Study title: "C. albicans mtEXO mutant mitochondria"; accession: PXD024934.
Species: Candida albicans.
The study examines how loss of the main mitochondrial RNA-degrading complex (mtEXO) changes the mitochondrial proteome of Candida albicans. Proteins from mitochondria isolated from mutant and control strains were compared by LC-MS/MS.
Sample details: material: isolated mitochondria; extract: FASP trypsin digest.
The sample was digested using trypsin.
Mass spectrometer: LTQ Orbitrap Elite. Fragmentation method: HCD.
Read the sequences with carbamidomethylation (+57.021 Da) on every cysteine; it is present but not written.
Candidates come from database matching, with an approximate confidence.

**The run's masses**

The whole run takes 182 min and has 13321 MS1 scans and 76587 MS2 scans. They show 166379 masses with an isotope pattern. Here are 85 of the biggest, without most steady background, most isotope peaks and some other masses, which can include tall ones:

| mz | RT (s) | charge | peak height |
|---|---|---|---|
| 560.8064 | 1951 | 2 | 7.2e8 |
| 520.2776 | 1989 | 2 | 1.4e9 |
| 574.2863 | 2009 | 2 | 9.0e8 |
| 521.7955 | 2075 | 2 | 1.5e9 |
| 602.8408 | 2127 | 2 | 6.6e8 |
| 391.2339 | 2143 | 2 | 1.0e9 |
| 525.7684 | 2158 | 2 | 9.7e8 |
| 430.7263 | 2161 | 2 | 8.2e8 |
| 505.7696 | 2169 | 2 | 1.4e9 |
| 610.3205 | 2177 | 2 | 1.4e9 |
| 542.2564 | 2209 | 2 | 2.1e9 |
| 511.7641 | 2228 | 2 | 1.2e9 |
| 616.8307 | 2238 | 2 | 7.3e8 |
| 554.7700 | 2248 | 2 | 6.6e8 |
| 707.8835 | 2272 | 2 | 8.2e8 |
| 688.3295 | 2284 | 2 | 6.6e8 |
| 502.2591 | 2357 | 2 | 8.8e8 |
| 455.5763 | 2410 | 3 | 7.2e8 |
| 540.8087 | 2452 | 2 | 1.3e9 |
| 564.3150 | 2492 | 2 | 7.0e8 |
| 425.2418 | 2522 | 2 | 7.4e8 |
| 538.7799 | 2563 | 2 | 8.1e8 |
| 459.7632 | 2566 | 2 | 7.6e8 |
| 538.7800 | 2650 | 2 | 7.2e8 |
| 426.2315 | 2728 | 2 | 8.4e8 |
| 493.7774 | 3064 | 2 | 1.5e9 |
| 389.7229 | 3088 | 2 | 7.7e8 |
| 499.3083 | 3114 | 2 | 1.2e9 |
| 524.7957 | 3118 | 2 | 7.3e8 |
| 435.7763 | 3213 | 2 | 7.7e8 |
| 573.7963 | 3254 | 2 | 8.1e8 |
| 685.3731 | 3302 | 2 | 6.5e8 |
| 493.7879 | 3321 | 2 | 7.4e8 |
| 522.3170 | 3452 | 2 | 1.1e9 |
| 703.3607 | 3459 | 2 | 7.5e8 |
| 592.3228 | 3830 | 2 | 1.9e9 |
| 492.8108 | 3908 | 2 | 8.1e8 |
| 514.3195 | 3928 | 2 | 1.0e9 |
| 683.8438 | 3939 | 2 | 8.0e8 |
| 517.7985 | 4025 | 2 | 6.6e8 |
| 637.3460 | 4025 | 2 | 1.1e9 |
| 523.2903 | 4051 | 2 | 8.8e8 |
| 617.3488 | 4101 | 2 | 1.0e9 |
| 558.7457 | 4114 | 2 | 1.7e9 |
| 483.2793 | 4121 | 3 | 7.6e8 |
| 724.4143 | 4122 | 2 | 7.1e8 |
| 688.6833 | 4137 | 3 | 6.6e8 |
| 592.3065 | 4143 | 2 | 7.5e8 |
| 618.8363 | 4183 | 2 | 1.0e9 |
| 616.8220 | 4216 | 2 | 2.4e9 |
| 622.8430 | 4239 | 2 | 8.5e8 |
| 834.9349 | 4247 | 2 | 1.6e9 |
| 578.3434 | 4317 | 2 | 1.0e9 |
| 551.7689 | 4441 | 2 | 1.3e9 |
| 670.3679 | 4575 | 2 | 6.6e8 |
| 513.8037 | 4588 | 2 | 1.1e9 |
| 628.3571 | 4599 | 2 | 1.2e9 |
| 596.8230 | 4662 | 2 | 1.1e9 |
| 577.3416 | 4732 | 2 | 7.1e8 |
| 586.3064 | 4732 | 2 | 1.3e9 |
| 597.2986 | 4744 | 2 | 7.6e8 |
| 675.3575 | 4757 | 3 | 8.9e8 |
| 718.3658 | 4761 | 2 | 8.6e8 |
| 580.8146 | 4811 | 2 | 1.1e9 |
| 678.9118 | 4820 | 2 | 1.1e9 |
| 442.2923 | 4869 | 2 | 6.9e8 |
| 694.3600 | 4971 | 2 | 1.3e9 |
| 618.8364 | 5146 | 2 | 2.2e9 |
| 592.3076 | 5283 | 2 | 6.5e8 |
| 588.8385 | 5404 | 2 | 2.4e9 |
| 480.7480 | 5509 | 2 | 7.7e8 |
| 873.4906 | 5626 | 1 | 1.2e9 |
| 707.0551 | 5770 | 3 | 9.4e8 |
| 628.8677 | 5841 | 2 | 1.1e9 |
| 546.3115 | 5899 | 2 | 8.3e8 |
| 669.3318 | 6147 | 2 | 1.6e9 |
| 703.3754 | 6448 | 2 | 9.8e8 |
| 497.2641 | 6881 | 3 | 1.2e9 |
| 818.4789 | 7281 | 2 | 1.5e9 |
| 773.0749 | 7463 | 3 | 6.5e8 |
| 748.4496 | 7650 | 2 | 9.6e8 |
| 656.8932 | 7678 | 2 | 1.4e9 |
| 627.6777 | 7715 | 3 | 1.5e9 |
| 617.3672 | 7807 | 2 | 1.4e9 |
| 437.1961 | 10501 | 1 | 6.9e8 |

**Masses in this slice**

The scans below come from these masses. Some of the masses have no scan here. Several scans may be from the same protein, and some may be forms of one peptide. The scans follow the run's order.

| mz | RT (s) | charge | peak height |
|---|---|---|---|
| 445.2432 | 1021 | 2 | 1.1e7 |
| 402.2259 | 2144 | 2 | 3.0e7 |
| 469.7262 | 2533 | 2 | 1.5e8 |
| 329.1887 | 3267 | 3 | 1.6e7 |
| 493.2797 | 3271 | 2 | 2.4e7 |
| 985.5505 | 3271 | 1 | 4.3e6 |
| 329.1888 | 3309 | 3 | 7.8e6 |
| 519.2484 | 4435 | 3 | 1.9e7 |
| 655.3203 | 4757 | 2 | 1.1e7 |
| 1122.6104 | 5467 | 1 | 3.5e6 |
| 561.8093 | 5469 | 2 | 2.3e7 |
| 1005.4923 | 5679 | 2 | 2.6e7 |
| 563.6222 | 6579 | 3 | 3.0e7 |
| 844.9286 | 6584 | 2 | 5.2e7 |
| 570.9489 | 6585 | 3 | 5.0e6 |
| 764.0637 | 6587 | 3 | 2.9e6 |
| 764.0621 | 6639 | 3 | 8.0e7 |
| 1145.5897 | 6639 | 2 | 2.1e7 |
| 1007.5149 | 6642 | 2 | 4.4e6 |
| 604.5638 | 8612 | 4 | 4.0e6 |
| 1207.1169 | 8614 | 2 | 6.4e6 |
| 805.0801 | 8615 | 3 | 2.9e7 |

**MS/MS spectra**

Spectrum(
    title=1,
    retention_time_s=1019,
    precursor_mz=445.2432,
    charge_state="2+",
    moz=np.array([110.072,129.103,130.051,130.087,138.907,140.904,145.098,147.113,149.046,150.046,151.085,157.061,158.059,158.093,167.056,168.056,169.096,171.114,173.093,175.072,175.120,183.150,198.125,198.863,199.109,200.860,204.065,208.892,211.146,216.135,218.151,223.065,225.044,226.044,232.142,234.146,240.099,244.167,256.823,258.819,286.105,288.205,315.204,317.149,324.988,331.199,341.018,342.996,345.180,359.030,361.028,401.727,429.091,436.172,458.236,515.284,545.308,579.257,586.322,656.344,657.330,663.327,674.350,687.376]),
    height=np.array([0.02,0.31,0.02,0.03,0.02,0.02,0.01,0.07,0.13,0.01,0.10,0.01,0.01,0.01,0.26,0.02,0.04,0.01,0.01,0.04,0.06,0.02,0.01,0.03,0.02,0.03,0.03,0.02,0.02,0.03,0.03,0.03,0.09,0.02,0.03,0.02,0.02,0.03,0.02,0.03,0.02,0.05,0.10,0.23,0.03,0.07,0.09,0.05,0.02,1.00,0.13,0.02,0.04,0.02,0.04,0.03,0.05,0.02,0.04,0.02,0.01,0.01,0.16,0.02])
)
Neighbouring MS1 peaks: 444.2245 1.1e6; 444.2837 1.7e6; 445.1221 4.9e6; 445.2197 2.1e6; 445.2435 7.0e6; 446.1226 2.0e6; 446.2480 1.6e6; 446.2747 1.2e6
Plausible peptides: {"SKEQEIR": "90%"}
Fragment ions:
m/z 674.350: y5
m/z 175.120: y1
m/z 545.308: y4
m/z 288.205: y2
m/z 216.135: b2
m/z 401.727: y6(2+)
m/z 656.344: y5-18
m/z 199.109: b2-17
m/z 345.180: b3
m/z 158.093: y1-17
m/z 198.125: b2-18
m/z 657.330: y5-17

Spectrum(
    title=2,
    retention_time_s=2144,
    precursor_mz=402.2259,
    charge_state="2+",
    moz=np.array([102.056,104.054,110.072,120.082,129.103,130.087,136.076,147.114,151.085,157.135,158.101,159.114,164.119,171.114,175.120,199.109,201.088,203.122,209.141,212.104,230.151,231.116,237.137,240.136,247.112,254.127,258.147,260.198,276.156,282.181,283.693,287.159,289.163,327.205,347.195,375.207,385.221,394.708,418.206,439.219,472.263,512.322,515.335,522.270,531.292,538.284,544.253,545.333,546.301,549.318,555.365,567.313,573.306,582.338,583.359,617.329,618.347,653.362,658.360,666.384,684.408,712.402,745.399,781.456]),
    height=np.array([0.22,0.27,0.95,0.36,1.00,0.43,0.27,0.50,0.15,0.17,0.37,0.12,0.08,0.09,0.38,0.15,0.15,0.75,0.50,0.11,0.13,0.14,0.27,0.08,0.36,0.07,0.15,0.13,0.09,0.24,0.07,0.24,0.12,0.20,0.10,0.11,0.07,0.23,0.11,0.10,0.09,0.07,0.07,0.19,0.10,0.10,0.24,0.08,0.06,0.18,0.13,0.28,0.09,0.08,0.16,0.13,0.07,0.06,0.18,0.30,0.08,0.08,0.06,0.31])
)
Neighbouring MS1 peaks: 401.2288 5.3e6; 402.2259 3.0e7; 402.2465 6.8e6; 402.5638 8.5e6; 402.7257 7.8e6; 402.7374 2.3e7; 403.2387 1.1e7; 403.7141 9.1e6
Plausible peptides: {"HVGSYLK": "90%"}
Fragment ions:
m/z 129.103: y1-18
m/z 110.072: imm H
m/z 147.114: y1
m/z 209.141: a2
m/z 130.087: y1-17
m/z 666.384: y6
m/z 567.313: y5
m/z 237.137: b2
m/z 136.076: imm Y
m/z 544.253: b5
m/z 260.198: y2

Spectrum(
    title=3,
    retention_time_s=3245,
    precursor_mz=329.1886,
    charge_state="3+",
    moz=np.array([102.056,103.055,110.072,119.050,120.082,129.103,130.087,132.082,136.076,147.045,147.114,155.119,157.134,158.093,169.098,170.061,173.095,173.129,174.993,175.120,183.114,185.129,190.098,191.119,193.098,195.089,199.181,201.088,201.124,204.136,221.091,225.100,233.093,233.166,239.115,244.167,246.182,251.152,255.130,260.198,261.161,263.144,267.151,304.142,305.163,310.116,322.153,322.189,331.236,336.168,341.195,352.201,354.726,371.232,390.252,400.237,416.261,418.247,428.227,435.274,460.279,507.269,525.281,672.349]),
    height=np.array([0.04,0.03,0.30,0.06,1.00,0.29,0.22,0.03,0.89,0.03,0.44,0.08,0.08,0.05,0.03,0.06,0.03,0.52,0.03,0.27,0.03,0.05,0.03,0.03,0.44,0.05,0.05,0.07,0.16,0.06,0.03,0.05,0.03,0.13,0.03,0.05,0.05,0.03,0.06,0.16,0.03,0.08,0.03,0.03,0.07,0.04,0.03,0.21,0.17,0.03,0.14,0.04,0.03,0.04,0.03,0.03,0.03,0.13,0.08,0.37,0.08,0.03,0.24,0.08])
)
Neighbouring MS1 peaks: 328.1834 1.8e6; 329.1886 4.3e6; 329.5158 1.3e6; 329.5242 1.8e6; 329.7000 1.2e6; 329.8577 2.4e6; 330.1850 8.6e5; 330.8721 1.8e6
Plausible peptides: {"LSLFPSHGK": "99%"}
Fragment ions:
m/z 120.082: imm F
m/z 173.129: a2
m/z 147.114: y1
m/z 110.072: imm H
m/z 129.103: y1-18
m/z 525.281: y5
m/z 130.087: y1-17
m/z 201.124: b2
m/z 341.195: y3
m/z 233.166: int. LF-28
m/z 428.227: y4
m/z 672.349: y6
m/z 263.144: y5(2+)
m/z 204.136: y2
m/z 195.089: int. HG
m/z 225.100: int. SH
m/z 261.161: int. LF
m/z 304.142: int. PSH-18
m/z 507.269: y5-18
m/z 322.153: int. PSH
m/z 183.114: b2-18

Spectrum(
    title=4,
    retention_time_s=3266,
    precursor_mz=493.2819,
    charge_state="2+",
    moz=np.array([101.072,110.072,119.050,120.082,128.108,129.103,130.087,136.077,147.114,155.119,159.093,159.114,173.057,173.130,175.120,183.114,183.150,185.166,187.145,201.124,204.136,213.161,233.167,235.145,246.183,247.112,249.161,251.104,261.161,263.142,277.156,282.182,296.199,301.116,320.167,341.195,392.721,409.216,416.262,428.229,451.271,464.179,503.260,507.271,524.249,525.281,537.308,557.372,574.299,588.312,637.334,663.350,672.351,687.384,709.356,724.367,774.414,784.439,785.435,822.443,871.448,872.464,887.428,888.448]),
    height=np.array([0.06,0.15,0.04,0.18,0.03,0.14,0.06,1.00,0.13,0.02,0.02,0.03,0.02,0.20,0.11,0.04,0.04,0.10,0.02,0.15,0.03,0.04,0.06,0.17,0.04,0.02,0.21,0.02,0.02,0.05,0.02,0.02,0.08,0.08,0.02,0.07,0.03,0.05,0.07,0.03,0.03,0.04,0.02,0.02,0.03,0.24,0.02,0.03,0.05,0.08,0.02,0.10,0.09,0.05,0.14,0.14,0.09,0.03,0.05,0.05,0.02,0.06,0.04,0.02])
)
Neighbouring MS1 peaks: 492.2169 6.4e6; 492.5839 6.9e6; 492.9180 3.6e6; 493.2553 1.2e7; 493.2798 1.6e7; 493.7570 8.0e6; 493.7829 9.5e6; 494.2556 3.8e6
The same neutral mass as scan 3, at another charge and at about the same time. The peaks in common include that scan's b2, y1, y2, y3, y4, y5, y5(2+) and y6.
Plausible peptides: {"LSLFPSHGK": "99%"}
Fragment ions:
m/z 525.281: y5
m/z 173.130: a2
m/z 120.082: imm F
m/z 110.072: imm H
m/z 201.124: b2
m/z 129.103: y1-18
m/z 147.114: y1
m/z 672.351: y6
m/z 296.199: b3-18
m/z 341.195: y3
m/z 872.464: y8
m/z 130.087: y1-17
m/z 263.142: y5(2+)
m/z 785.435: y7
m/z 183.114: b2-18
m/z 204.136: y2
m/z 428.229: y4
m/z 507.271: y5-18
Probable second peptide in the scan: VLSVGDGIAR [z=2] - y1 175.120, b2 213.161, y4 416.262, y6 588.312, y7 687.384, y8 774.414

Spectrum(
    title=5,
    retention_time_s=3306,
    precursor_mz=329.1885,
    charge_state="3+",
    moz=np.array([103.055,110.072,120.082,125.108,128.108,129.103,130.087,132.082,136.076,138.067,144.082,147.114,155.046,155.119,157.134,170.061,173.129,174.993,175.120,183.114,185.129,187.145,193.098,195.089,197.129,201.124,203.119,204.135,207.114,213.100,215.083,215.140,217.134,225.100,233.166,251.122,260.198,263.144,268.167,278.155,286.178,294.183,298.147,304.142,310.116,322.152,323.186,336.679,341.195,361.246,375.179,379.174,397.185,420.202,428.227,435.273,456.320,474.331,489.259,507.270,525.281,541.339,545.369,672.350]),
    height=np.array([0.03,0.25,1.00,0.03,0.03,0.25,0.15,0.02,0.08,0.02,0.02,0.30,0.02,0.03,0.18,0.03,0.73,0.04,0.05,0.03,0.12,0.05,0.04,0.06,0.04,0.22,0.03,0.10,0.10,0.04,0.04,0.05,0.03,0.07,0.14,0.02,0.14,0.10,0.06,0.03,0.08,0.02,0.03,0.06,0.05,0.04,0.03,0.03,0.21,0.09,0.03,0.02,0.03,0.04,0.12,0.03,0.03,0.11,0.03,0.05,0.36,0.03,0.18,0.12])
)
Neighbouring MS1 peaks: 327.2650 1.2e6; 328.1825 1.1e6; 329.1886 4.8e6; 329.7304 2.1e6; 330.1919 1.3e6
Same precursor as scan 3. Recurring here: that scan's b2, y1, y2, y3, y4, y5, y5(2+) and y6.
Plausible peptides: {"LSLFPSHGK": "99%"}
Fragment ions:
m/z 120.082: imm F
m/z 173.129: a2
m/z 525.281: y5
m/z 147.114: y1
m/z 129.103: y1-18
m/z 110.072: imm H
m/z 201.124: b2
m/z 341.195: y3
m/z 130.087: y1-17
m/z 428.227: y4
m/z 672.350: y6
m/z 204.135: y2
m/z 263.144: y5(2+)
m/z 225.100: int. SH
m/z 195.089: int. HG
m/z 304.142: int. PSH-18
m/z 507.270: y5-18
m/z 322.152: int. PSH
m/z 336.679: y6(2+)
m/z 323.186: precursor-18(3+)
m/z 183.114: b2-18
m/z 379.174: int. PSHG

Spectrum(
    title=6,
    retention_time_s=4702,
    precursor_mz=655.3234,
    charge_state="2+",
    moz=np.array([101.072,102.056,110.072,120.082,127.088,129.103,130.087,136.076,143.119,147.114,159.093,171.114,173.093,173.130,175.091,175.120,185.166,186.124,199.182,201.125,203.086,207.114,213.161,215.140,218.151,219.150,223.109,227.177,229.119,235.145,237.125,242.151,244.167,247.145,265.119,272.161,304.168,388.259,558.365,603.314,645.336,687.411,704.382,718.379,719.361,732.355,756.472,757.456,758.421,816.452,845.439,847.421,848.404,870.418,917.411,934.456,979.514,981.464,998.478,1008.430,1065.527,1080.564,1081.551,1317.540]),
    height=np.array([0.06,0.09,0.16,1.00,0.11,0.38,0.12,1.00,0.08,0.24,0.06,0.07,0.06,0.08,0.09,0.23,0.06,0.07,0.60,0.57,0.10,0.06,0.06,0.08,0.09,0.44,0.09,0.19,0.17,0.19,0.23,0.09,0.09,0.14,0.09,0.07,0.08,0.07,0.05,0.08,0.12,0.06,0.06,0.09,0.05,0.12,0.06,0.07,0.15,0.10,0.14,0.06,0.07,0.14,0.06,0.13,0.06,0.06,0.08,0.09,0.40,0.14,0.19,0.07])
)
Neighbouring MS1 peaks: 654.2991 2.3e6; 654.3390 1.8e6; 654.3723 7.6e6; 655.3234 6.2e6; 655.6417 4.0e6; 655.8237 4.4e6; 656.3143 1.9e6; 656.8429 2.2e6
Plausible peptides: {"DIFSETNENLK": "99%"}
Fragment ions:
m/z 120.082: imm F
m/z 201.125: a2
m/z 129.103: y1-18
m/z 147.114: y1
m/z 229.119: b2
m/z 934.456: y8
m/z 130.087: y1-17
m/z 102.056: imm E
m/z 718.379: y6
m/z 847.421: y7
Probable second peptide in the scan: LITYEEGLAVAK [z=2] - y2 218.151, b2 227.177, y4 388.259, y6 558.365, y7 687.411, y8 816.452, y9 979.514, y10 1080.564

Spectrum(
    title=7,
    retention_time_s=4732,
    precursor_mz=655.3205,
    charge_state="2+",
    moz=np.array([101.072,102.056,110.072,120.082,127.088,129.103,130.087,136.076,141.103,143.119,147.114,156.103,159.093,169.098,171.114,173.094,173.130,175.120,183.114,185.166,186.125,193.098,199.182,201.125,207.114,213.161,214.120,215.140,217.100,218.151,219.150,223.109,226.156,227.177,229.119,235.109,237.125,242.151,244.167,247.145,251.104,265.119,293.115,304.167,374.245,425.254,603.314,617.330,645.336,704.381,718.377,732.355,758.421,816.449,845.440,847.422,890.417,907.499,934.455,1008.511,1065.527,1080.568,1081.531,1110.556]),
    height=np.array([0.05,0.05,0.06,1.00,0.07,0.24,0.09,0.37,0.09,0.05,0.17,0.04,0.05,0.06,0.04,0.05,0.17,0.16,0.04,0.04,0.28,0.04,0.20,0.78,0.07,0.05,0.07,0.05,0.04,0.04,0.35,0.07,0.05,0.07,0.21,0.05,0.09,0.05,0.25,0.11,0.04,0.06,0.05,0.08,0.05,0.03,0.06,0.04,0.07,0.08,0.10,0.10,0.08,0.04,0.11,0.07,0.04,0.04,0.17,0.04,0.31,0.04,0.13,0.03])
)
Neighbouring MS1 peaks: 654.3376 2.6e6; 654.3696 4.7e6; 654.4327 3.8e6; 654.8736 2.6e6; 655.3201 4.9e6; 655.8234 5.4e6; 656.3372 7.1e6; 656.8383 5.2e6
Same precursor as scan 6. Recurring here: that scan's b2, y1, y6, y7 and y8.
Plausible peptides: {"DIFSETNENLK": "99%"}
Fragment ions:
m/z 120.082: imm F
m/z 201.125: a2
m/z 129.103: y1-18
m/z 229.119: b2
m/z 934.455: y8
m/z 147.114: y1
m/z 1081.531: y9
m/z 718.377: y6
m/z 130.087: y1-17
m/z 847.422: y7
m/z 102.056: imm E
m/z 374.245: y3
m/z 617.330: y5

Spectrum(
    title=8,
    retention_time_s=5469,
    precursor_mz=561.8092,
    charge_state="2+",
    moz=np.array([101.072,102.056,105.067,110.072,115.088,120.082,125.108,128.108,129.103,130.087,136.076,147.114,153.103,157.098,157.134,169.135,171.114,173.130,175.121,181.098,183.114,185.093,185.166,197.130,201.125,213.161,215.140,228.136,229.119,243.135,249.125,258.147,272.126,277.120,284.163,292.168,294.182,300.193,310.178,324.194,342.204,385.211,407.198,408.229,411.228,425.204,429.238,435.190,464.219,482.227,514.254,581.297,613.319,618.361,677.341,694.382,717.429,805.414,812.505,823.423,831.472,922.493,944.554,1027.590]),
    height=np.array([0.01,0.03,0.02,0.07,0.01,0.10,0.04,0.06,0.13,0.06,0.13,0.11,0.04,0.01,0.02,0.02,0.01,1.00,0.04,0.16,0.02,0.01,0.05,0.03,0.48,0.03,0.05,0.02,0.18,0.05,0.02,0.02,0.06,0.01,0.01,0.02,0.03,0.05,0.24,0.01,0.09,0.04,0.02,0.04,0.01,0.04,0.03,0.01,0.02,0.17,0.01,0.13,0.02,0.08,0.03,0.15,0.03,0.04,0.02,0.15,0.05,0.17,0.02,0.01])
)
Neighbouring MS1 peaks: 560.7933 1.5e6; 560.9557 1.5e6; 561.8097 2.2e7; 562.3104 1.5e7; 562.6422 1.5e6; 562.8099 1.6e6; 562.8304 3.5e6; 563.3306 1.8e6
Plausible peptides: {"SIVELVGDYK": "99%"}
Fragment ions:
m/z 173.130: a2
m/z 201.125: b2
m/z 310.178: y2
m/z 229.119: int. VE
m/z 922.493: y8
m/z 482.227: y4
m/z 823.423: y7
m/z 694.382: y6
m/z 136.076: imm Y
m/z 581.297: y5
m/z 129.103: y1-18
m/z 147.114: y1
m/z 342.204: int. IVE
m/z 130.087: y1-17
m/z 272.126: int. VGD
m/z 300.193: b3
m/z 185.166: int. IV-28
m/z 243.135: int. EL
m/z 215.140: int. EL-28
m/z 425.204: y3
m/z 805.414: y7-18
m/z 385.211: int. LVGD
m/z 102.056: imm E
m/z 429.238: b4
m/z 213.161: int. IV
m/z 407.198: y3-18
m/z 292.168: y2-18
m/z 464.219: y4-18
m/z 183.114: b2-18
m/z 411.228: b4-18
m/z 157.098: int. VG
m/z 324.194: int. IVE-18
m/z 435.190: int. VGDY

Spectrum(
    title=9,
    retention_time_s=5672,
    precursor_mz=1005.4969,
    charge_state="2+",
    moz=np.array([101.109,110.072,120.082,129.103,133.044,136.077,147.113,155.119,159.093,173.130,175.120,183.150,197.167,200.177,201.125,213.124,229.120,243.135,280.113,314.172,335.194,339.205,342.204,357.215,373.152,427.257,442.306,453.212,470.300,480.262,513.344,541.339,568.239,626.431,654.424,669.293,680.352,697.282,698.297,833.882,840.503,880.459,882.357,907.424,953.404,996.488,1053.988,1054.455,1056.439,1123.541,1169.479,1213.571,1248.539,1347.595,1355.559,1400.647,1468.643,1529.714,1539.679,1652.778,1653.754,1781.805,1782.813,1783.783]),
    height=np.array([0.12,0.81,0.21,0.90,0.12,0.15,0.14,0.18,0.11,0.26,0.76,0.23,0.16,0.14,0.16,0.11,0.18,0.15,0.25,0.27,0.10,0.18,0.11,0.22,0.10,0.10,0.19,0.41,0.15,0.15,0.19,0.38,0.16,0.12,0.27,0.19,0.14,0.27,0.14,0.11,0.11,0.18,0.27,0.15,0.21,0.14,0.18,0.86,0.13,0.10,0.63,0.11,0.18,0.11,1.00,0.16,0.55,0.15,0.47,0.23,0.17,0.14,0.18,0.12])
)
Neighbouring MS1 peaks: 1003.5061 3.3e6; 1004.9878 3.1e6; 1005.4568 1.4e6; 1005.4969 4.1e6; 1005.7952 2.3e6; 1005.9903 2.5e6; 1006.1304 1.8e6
Plausible peptides: no peptide assigned
Some peaks fit a peptide that may have been co-isolated: KVELALWDTAGQEDYDR [z=2] - y1 175.120, b3 357.215, y3 453.212, b4 470.300, y4 568.239, y5 697.282, b7 840.503, y7 882.357, y10 1169.479, y12 1468.643, y13 1539.679, y15 1781.805

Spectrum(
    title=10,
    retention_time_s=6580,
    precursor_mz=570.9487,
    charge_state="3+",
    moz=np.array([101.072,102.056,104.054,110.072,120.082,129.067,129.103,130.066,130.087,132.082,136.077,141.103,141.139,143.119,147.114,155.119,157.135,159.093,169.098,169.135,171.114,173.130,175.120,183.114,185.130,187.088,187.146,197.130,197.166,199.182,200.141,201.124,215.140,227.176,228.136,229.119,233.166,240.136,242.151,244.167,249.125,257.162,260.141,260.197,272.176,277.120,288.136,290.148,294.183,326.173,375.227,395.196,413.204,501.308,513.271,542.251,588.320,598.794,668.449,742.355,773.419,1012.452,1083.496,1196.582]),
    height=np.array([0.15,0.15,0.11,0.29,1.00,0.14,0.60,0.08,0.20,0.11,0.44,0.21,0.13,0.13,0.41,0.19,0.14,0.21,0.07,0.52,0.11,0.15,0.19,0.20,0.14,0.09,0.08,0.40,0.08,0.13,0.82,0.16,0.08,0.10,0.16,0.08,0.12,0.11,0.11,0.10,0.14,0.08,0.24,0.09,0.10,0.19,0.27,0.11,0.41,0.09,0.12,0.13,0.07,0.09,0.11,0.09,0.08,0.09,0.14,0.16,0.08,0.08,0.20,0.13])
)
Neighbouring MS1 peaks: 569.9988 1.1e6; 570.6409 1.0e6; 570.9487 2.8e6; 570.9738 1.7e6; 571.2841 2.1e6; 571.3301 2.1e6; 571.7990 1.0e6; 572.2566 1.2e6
Plausible peptides: {"NITWIAECIAQNQK and a sodium ion in place of a proton (+21.982 Da), position not fixed by the fragments": "40%"}
Fragment ions:
m/z 200.141: a2
m/z 129.103: y1-18
m/z 147.114: y1
m/z 159.093: imm W
m/z 1083.496: y9
m/z 130.087: y1-17
m/z 742.355: y12(2+)
m/z 228.136: b2
m/z 101.072: imm Q
m/z 1196.582: y10
m/z 542.251: y9(2+)
m/z 598.794: y10(2+)
m/z 1012.452: y8
m/z 588.320: y5
m/z 257.162: y2-18

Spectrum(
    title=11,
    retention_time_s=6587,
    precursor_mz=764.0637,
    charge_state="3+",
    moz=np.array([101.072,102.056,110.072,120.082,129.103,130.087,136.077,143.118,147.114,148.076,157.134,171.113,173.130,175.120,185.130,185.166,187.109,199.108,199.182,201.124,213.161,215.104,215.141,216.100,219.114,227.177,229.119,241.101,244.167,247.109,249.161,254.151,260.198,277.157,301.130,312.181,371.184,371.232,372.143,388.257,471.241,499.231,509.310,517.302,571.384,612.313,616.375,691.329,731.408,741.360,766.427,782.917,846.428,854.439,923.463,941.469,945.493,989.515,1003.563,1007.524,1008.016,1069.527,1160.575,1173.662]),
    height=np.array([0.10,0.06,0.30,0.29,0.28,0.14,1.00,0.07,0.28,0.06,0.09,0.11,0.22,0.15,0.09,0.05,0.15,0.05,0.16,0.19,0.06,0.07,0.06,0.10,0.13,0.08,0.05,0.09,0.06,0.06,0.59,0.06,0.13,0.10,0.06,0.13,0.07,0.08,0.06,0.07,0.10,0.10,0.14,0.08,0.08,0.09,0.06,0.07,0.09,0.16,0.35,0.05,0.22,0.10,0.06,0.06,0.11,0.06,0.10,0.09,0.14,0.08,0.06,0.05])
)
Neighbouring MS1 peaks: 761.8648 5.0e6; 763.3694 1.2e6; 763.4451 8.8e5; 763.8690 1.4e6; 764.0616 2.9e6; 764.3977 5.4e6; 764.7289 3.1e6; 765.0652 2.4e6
Plausible peptides: {"LYPTYHLELSQVDDVEQLK": "99%"}
Fragment ions:
m/z 136.077: imm Y
m/z 249.161: a2
m/z 110.072: imm H
m/z 129.103: y1-18
m/z 147.114: y1
m/z 846.428: y7
m/z 173.130: int. LS-28
m/z 201.124: int. LS
m/z 741.360: int. PTYHLE
m/z 187.109: int. VD-28
m/z 130.087: y1-17
m/z 260.198: y2
m/z 945.493: y8
m/z 171.113: int. PT-28
m/z 277.157: b2
m/z 216.100: int. SQ
m/z 499.231: int. PTYH
m/z 101.072: imm Q
m/z 1007.524: y17(2+)
m/z 731.408: y6
m/z 517.302: y4
m/z 371.232: y3-17
m/z 215.104: int. VD
m/z 388.257: y3
m/z 301.130: int. YH
m/z 616.375: y5
m/z 1160.575: y10
m/z 102.056: imm E
m/z 229.119: int. VE
m/z 199.108: int. PT

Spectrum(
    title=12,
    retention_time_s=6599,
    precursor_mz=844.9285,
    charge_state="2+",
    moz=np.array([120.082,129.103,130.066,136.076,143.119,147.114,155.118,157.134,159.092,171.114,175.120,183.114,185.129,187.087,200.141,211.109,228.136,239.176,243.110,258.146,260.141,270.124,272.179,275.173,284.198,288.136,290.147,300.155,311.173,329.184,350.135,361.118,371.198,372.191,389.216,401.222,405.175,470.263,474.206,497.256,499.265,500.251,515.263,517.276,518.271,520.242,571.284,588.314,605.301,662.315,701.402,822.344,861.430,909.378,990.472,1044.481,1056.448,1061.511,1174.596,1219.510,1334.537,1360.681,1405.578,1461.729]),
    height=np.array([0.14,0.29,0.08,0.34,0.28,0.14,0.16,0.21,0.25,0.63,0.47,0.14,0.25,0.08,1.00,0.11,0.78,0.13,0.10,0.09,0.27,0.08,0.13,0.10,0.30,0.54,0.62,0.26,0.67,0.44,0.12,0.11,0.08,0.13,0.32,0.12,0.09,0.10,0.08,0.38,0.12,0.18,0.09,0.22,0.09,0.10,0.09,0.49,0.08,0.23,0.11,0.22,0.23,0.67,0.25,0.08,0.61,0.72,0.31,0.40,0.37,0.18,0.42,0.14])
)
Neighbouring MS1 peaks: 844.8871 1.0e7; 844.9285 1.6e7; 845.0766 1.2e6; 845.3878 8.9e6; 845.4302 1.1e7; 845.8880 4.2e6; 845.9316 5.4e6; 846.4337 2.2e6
Plausible peptides: {"NITWIAECIAQNQK": "99%"}
Fragment ions:
m/z 200.141: a2
m/z 228.136: b2
m/z 1061.511: y9
m/z 311.173: b3-18
m/z 288.136: int. TW
m/z 588.314: y5
m/z 329.184: b3
m/z 497.256: b4-18
m/z 389.216: y3
m/z 1174.596: y10
m/z 129.103: y1-18
m/z 260.141: int. TW-28
m/z 185.129: int. IA
m/z 159.092: imm W
m/z 990.472: y8
m/z 861.430: y7
m/z 517.276: y4
m/z 157.134: int. IA-28
m/z 1360.681: y11
m/z 500.251: y4-17
m/z 1461.729: y12
m/z 147.114: y1
m/z 372.191: y3-17
m/z 401.222: int. ITW
m/z 499.265: y4-18
m/z 701.402: y6
m/z 211.109: b2-17
m/z 361.118: int. AEC
m/z 275.173: y2
m/z 243.110: int. QN
m/z 571.284: y5-17
m/z 258.146: y2-17
m/z 515.263: b4
m/z 474.206: int. IAEC
m/z 270.124: int. TW-18
m/z 1044.481: y9-17
Probable second peptide in the scan: VAIADYFSCGSLDDR [z=2] - b2 171.114, y1 175.120, b3 284.198, y2 290.147, y3 405.175, b5 470.263, y6 662.315, y7 822.344, y8 909.378, y9 1056.448, y10 1219.510, y11 1334.537, y12 1405.578

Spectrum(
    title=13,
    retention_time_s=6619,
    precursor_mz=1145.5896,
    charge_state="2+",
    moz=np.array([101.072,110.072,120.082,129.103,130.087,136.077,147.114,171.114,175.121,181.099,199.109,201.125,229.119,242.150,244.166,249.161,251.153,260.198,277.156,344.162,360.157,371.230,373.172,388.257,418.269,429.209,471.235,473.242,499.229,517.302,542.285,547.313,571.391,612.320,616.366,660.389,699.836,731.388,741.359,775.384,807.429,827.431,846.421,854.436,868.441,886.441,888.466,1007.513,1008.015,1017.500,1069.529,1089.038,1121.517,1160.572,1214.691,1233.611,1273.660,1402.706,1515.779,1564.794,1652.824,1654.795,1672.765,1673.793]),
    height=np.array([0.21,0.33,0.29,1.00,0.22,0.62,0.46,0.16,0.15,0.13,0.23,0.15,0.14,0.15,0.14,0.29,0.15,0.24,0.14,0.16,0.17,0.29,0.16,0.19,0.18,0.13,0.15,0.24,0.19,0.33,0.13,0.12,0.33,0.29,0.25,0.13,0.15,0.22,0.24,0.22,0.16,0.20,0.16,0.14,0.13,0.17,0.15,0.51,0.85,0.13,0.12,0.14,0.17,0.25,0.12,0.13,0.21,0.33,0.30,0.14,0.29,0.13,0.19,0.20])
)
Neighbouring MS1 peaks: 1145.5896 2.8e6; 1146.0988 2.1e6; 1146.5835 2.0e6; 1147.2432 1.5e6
The same neutral mass as scan 11, at another charge. The peaks in common include scan 11's y1, y2, y3, y4, y5, y7, y10 and y17(2+).
Plausible peptides: {"LYPTYHLELSQVDDVEQLK": "99%"}
Fragment ions:
m/z 129.103: y1-18
m/z 1008.015: y17(2+)+i
m/z 136.077: imm Y
m/z 1007.513: y17(2+)
m/z 147.114: y1
m/z 110.072: imm H
m/z 1402.706: y12
m/z 517.302: y4
m/z 1515.779: y13
m/z 249.161: a2
m/z 371.230: y3-17
m/z 1652.824: y14
m/z 1160.572: y10
m/z 616.366: y5
m/z 260.198: y2
m/z 741.359: int. PTYHLE
m/z 199.109: int. PT
m/z 775.384: b6
m/z 130.087: y1-17
m/z 731.388: y6
m/z 101.072: imm Q
m/z 1273.660: y11
m/z 388.257: y3
m/z 499.229: int. PTYH
m/z 171.114: int. PT-28
m/z 846.421: y7
m/z 888.466: b7
m/z 251.153: int. HL
m/z 242.150: int. QL
m/z 201.125: int. LS
m/z 277.156: b2
m/z 229.119: int. VE
m/z 1089.038: y18(2+)
m/z 181.099: int. PT-18
m/z 1017.500: b8

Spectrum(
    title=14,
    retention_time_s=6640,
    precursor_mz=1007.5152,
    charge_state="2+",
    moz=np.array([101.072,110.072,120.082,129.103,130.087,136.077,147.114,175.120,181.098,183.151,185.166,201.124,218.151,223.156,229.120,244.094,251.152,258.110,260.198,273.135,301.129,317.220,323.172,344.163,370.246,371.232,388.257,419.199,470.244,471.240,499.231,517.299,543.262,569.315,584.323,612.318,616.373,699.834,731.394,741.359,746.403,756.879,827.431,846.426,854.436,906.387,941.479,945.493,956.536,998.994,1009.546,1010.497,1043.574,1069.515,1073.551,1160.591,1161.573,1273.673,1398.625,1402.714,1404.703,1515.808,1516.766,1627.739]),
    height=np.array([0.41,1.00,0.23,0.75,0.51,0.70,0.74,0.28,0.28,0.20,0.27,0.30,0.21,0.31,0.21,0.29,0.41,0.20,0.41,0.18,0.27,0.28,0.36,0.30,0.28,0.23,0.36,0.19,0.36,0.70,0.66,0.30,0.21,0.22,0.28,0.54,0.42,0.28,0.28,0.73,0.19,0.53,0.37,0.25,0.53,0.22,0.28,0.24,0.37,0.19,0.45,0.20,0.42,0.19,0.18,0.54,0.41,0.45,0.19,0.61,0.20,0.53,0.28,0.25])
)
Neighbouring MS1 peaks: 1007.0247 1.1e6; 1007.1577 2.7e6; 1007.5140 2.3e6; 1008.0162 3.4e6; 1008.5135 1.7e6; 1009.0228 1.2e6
Against scan 13, this peptide measures about 276.15 Da lighter. Shared peaks include scan 13's y4, y5, y6, y7, y10, y11, y12 and y13. Shifted by that mass: that scan's b6 to 499.231 (b4 here), b7 to 612.318 (b5 here), b8 to 741.359 (b6 here).
Plausible peptides: {"PTYHLELSQVDDVEQLK": "99%"}
Fragment ions:
m/z 110.072: imm H
m/z 129.103: y1-18
m/z 147.114: y1
m/z 741.359: b6
m/z 136.077: imm Y
m/z 471.240: b8(2+)
m/z 499.231: b4
m/z 1402.714: y12
m/z 1160.591: y10
m/z 612.318: b5
m/z 854.436: b7
m/z 1515.808: y13
m/z 130.087: y1-17
m/z 1273.673: y11
m/z 616.373: y5
m/z 101.072: imm Q
m/z 251.152: int. HL
m/z 260.198: y2
m/z 388.257: y3
m/z 223.156: int. HL-28
m/z 201.124: int. LS
m/z 517.299: y4
m/z 344.163: b3-18
m/z 584.323: a5
m/z 699.834: b12(2+)
m/z 370.246: y3-18
m/z 731.394: y6
m/z 181.098: b2-18
m/z 941.479: b8
m/z 301.129: int. YH
m/z 846.426: y7
m/z 945.493: y8
m/z 371.232: y3-17
m/z 543.262: int. YHLE
m/z 229.120: int. VE
m/z 258.110: int. EQ
m/z 998.994: precursor-17(2+)
m/z 273.135: int. YH-28
m/z 1073.551: y9

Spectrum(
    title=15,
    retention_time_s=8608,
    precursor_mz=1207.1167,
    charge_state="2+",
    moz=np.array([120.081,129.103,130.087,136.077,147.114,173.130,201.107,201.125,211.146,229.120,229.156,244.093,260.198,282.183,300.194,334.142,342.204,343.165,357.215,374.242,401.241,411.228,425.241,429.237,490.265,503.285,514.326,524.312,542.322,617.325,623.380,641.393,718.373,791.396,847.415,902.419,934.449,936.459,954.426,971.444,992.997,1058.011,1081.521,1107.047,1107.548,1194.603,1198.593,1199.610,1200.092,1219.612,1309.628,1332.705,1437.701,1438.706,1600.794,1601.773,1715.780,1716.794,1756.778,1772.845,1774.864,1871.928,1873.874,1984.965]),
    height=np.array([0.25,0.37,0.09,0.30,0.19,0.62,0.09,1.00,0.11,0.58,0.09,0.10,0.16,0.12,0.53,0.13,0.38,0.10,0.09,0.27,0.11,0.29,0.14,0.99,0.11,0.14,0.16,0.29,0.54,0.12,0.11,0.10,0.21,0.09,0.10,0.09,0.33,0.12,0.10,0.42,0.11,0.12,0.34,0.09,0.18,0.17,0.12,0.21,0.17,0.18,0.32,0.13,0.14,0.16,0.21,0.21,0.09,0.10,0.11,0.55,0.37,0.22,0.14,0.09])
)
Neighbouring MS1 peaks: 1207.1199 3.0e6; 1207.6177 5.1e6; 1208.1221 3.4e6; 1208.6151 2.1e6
Relative to scan 6, this peptide measures about 1103.59 Da heavier. Recurring here: scan 6's y1, y6, y7 and y8. Moved by the same mass: that scan's b2 to 1332.705 (b12 here).
Plausible peptides: {"SIVELVGDYKDIFSETNENLK": "99%"}
Fragment ions:
m/z 201.125: b2
m/z 429.237: b4
m/z 173.130: a2
m/z 229.120: int. VE
m/z 1772.845: y15
m/z 542.322: b5
m/z 300.194: b3
m/z 342.204: int. IVE
m/z 129.103: y1-18
m/z 1081.521: y9
m/z 934.449: y8
m/z 1309.628: y11
m/z 136.077: imm Y
m/z 524.312: b5-18
m/z 411.228: b4-18
m/z 374.242: y3
m/z 120.081: imm F
m/z 1871.928: y16
m/z 1600.794: y13
m/z 718.373: y6
m/z 147.114: y1
m/z 1107.548: y19(2+)+i
m/z 1219.612: b11
m/z 1194.603: y10
m/z 260.198: y2
m/z 514.326: a5
m/z 503.285: y4
m/z 1332.705: b12
m/z 1198.593: precursor-17(2+)
m/z 282.183: b3-18
m/z 617.325: y5
m/z 936.459: y16(2+)
m/z 401.241: a4
m/z 623.380: b6-18
m/z 992.997: y17(2+)
m/z 847.415: y7
m/z 641.393: b6
m/z 244.093: int. NE
m/z 357.215: y3-17
m/z 130.087: y1-17
m/z 1984.965: y17
m/z 1107.047: y19(2+)

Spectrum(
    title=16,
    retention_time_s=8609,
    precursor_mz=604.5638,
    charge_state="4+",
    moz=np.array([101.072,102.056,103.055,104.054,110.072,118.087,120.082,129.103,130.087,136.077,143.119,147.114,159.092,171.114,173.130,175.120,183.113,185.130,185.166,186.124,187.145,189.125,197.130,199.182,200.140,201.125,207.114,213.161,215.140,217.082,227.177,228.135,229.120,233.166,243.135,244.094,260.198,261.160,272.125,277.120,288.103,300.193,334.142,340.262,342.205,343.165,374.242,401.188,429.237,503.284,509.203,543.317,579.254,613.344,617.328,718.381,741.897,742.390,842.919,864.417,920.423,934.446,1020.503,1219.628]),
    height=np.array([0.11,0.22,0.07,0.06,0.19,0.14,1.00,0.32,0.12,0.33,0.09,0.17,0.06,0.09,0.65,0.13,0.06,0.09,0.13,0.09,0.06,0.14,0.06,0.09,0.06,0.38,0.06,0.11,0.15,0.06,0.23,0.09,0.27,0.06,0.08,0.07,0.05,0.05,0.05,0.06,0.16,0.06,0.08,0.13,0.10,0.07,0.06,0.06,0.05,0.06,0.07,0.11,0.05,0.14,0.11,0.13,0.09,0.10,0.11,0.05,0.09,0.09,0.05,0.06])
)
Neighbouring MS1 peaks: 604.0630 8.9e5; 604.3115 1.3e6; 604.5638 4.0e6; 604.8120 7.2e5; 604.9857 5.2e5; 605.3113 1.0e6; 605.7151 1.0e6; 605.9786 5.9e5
Plausible peptides: {"SIVELVGDYKDIFSETNENLK at M+2": "99%"}
Fragment ions:
m/z 120.082: imm F
m/z 173.130: a2
m/z 201.125: b2
m/z 136.077: imm Y
m/z 129.103: y1-18
m/z 229.120: int. VE
m/z 102.056: imm E
m/z 147.114: y1
m/z 215.140: int. EL-28
m/z 718.381: y6
m/z 185.166: int. IV-28
m/z 130.087: y1-17
m/z 617.328: y5
m/z 213.161: int. IV
m/z 342.205: int. IVE
m/z 934.446: y8
m/z 228.135: int. NL
m/z 243.135: int. EL
m/z 244.094: int. NE
m/z 217.082: int. SE
m/z 374.242: y3
m/z 183.113: b2-18
m/z 233.166: int. IF-28
m/z 503.284: y4
m/z 1219.628: b11
m/z 200.140: int. NL-28
m/z 300.193: b3
m/z 272.125: int. VGD
m/z 261.160: int. IF
m/z 429.237: b4
m/z 260.198: y2
m/z 1020.503: b18(2+)

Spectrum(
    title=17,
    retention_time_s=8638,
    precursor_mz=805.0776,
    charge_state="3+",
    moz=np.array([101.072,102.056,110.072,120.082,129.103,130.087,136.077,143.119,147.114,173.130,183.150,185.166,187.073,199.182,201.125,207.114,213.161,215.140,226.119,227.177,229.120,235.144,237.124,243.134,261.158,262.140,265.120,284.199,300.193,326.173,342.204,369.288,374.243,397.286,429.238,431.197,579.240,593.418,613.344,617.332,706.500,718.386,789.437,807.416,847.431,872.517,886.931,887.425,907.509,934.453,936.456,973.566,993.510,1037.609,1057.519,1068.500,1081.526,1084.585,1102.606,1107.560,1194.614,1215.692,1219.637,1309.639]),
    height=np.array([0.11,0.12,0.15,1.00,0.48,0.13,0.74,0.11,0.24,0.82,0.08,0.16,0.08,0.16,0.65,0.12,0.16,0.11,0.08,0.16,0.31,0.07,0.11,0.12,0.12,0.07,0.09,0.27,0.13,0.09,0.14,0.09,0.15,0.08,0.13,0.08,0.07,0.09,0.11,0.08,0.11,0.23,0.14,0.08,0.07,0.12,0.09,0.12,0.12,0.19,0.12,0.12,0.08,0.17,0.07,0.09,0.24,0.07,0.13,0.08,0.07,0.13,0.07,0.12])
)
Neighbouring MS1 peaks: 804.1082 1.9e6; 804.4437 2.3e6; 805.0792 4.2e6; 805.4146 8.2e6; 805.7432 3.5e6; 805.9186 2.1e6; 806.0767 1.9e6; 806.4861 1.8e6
The same neutral mass as scan 15, at another charge and at about the same time. The peaks in common include that scan's y5, y6, y7, y8, y9, y10, y11 and y16(2+).
Plausible peptides: {"SIVELVGDYKDIFSETNENLK": "99%"}
Fragment ions:
m/z 120.082: imm F
m/z 173.130: a2
m/z 136.077: imm Y
m/z 201.125: b2
m/z 129.103: y1-18
m/z 229.120: int. VE
m/z 1081.526: y9
m/z 147.114: y1
m/z 718.386: y6
m/z 934.453: y8
m/z 185.166: int. IV-28
m/z 213.161: int. IV
m/z 374.243: y3
m/z 342.204: int. IVE
m/z 300.193: b3
m/z 429.238: b4
m/z 130.087: y1-17
m/z 1309.639: y11
m/z 887.425: y15(2+)+i
m/z 102.056: imm E
m/z 936.456: y16(2+)
m/z 243.134: int. EL
m/z 215.140: int. EL-28
m/z 886.931: y15(2+)
m/z 617.332: y5
m/z 847.431: y7
m/z 1194.614: y10
m/z 1219.637: b11
m/z 1057.519: y18(2+)

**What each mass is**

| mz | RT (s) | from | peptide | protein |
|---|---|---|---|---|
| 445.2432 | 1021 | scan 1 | SKEQEIR | VMA6 |
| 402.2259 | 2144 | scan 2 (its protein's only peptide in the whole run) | HVGSYLK | KIP3 (rests on one peptide) |
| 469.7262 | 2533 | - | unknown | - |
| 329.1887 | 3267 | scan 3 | LSLFPSHGK | VMA6 |
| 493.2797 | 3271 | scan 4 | LSLFPSHGK | VMA6 |
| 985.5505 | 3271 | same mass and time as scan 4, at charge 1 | LSLFPSHGK | VMA6 |
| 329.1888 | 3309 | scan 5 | LSLFPSHGK | VMA6 |
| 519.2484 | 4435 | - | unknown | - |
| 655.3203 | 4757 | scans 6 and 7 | DIFSETNENLK | VMA6 |
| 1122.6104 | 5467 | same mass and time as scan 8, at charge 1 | SIVELVGDYK | VMA6 |
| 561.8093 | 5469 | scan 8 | SIVELVGDYK | VMA6 |
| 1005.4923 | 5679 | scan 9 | unknown | - |
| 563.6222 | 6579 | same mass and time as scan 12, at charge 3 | NITWIAECIAQNQK | VMA6 |
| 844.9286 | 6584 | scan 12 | NITWIAECIAQNQK | VMA6 |
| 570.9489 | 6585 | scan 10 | NITWIAECIAQNQK plus a sodium ion in place of a proton (+21.982 Da), site not determined (only a guess) | VMA6, if the peptide is right |
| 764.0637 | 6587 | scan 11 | LYPTYHLELSQVDDVEQLK | VMA6 |
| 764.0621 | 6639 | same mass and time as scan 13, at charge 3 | LYPTYHLELSQVDDVEQLK | VMA6 |
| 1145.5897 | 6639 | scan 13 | LYPTYHLELSQVDDVEQLK | VMA6 |
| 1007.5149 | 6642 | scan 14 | PTYHLELSQVDDVEQLK | VMA6 |
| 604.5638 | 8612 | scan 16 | SIVELVGDYKDIFSETNENLK at M+2 | VMA6 |
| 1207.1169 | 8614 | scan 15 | SIVELVGDYKDIFSETNENLK | VMA6 |
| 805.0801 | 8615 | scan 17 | SIVELVGDYKDIFSETNENLK | VMA6 |

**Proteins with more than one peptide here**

- Scans 1, 3, 4, 5, 6, 7, 8, 11, 12, 13, 14, 15, 16 and 17: 8 peptides of V-type proton ATPase subunit (VMA6, A0A1D8PKX3). These scans cover residues 237-285 and 318-338 of its 348 residues. Scan 10 may belong here too.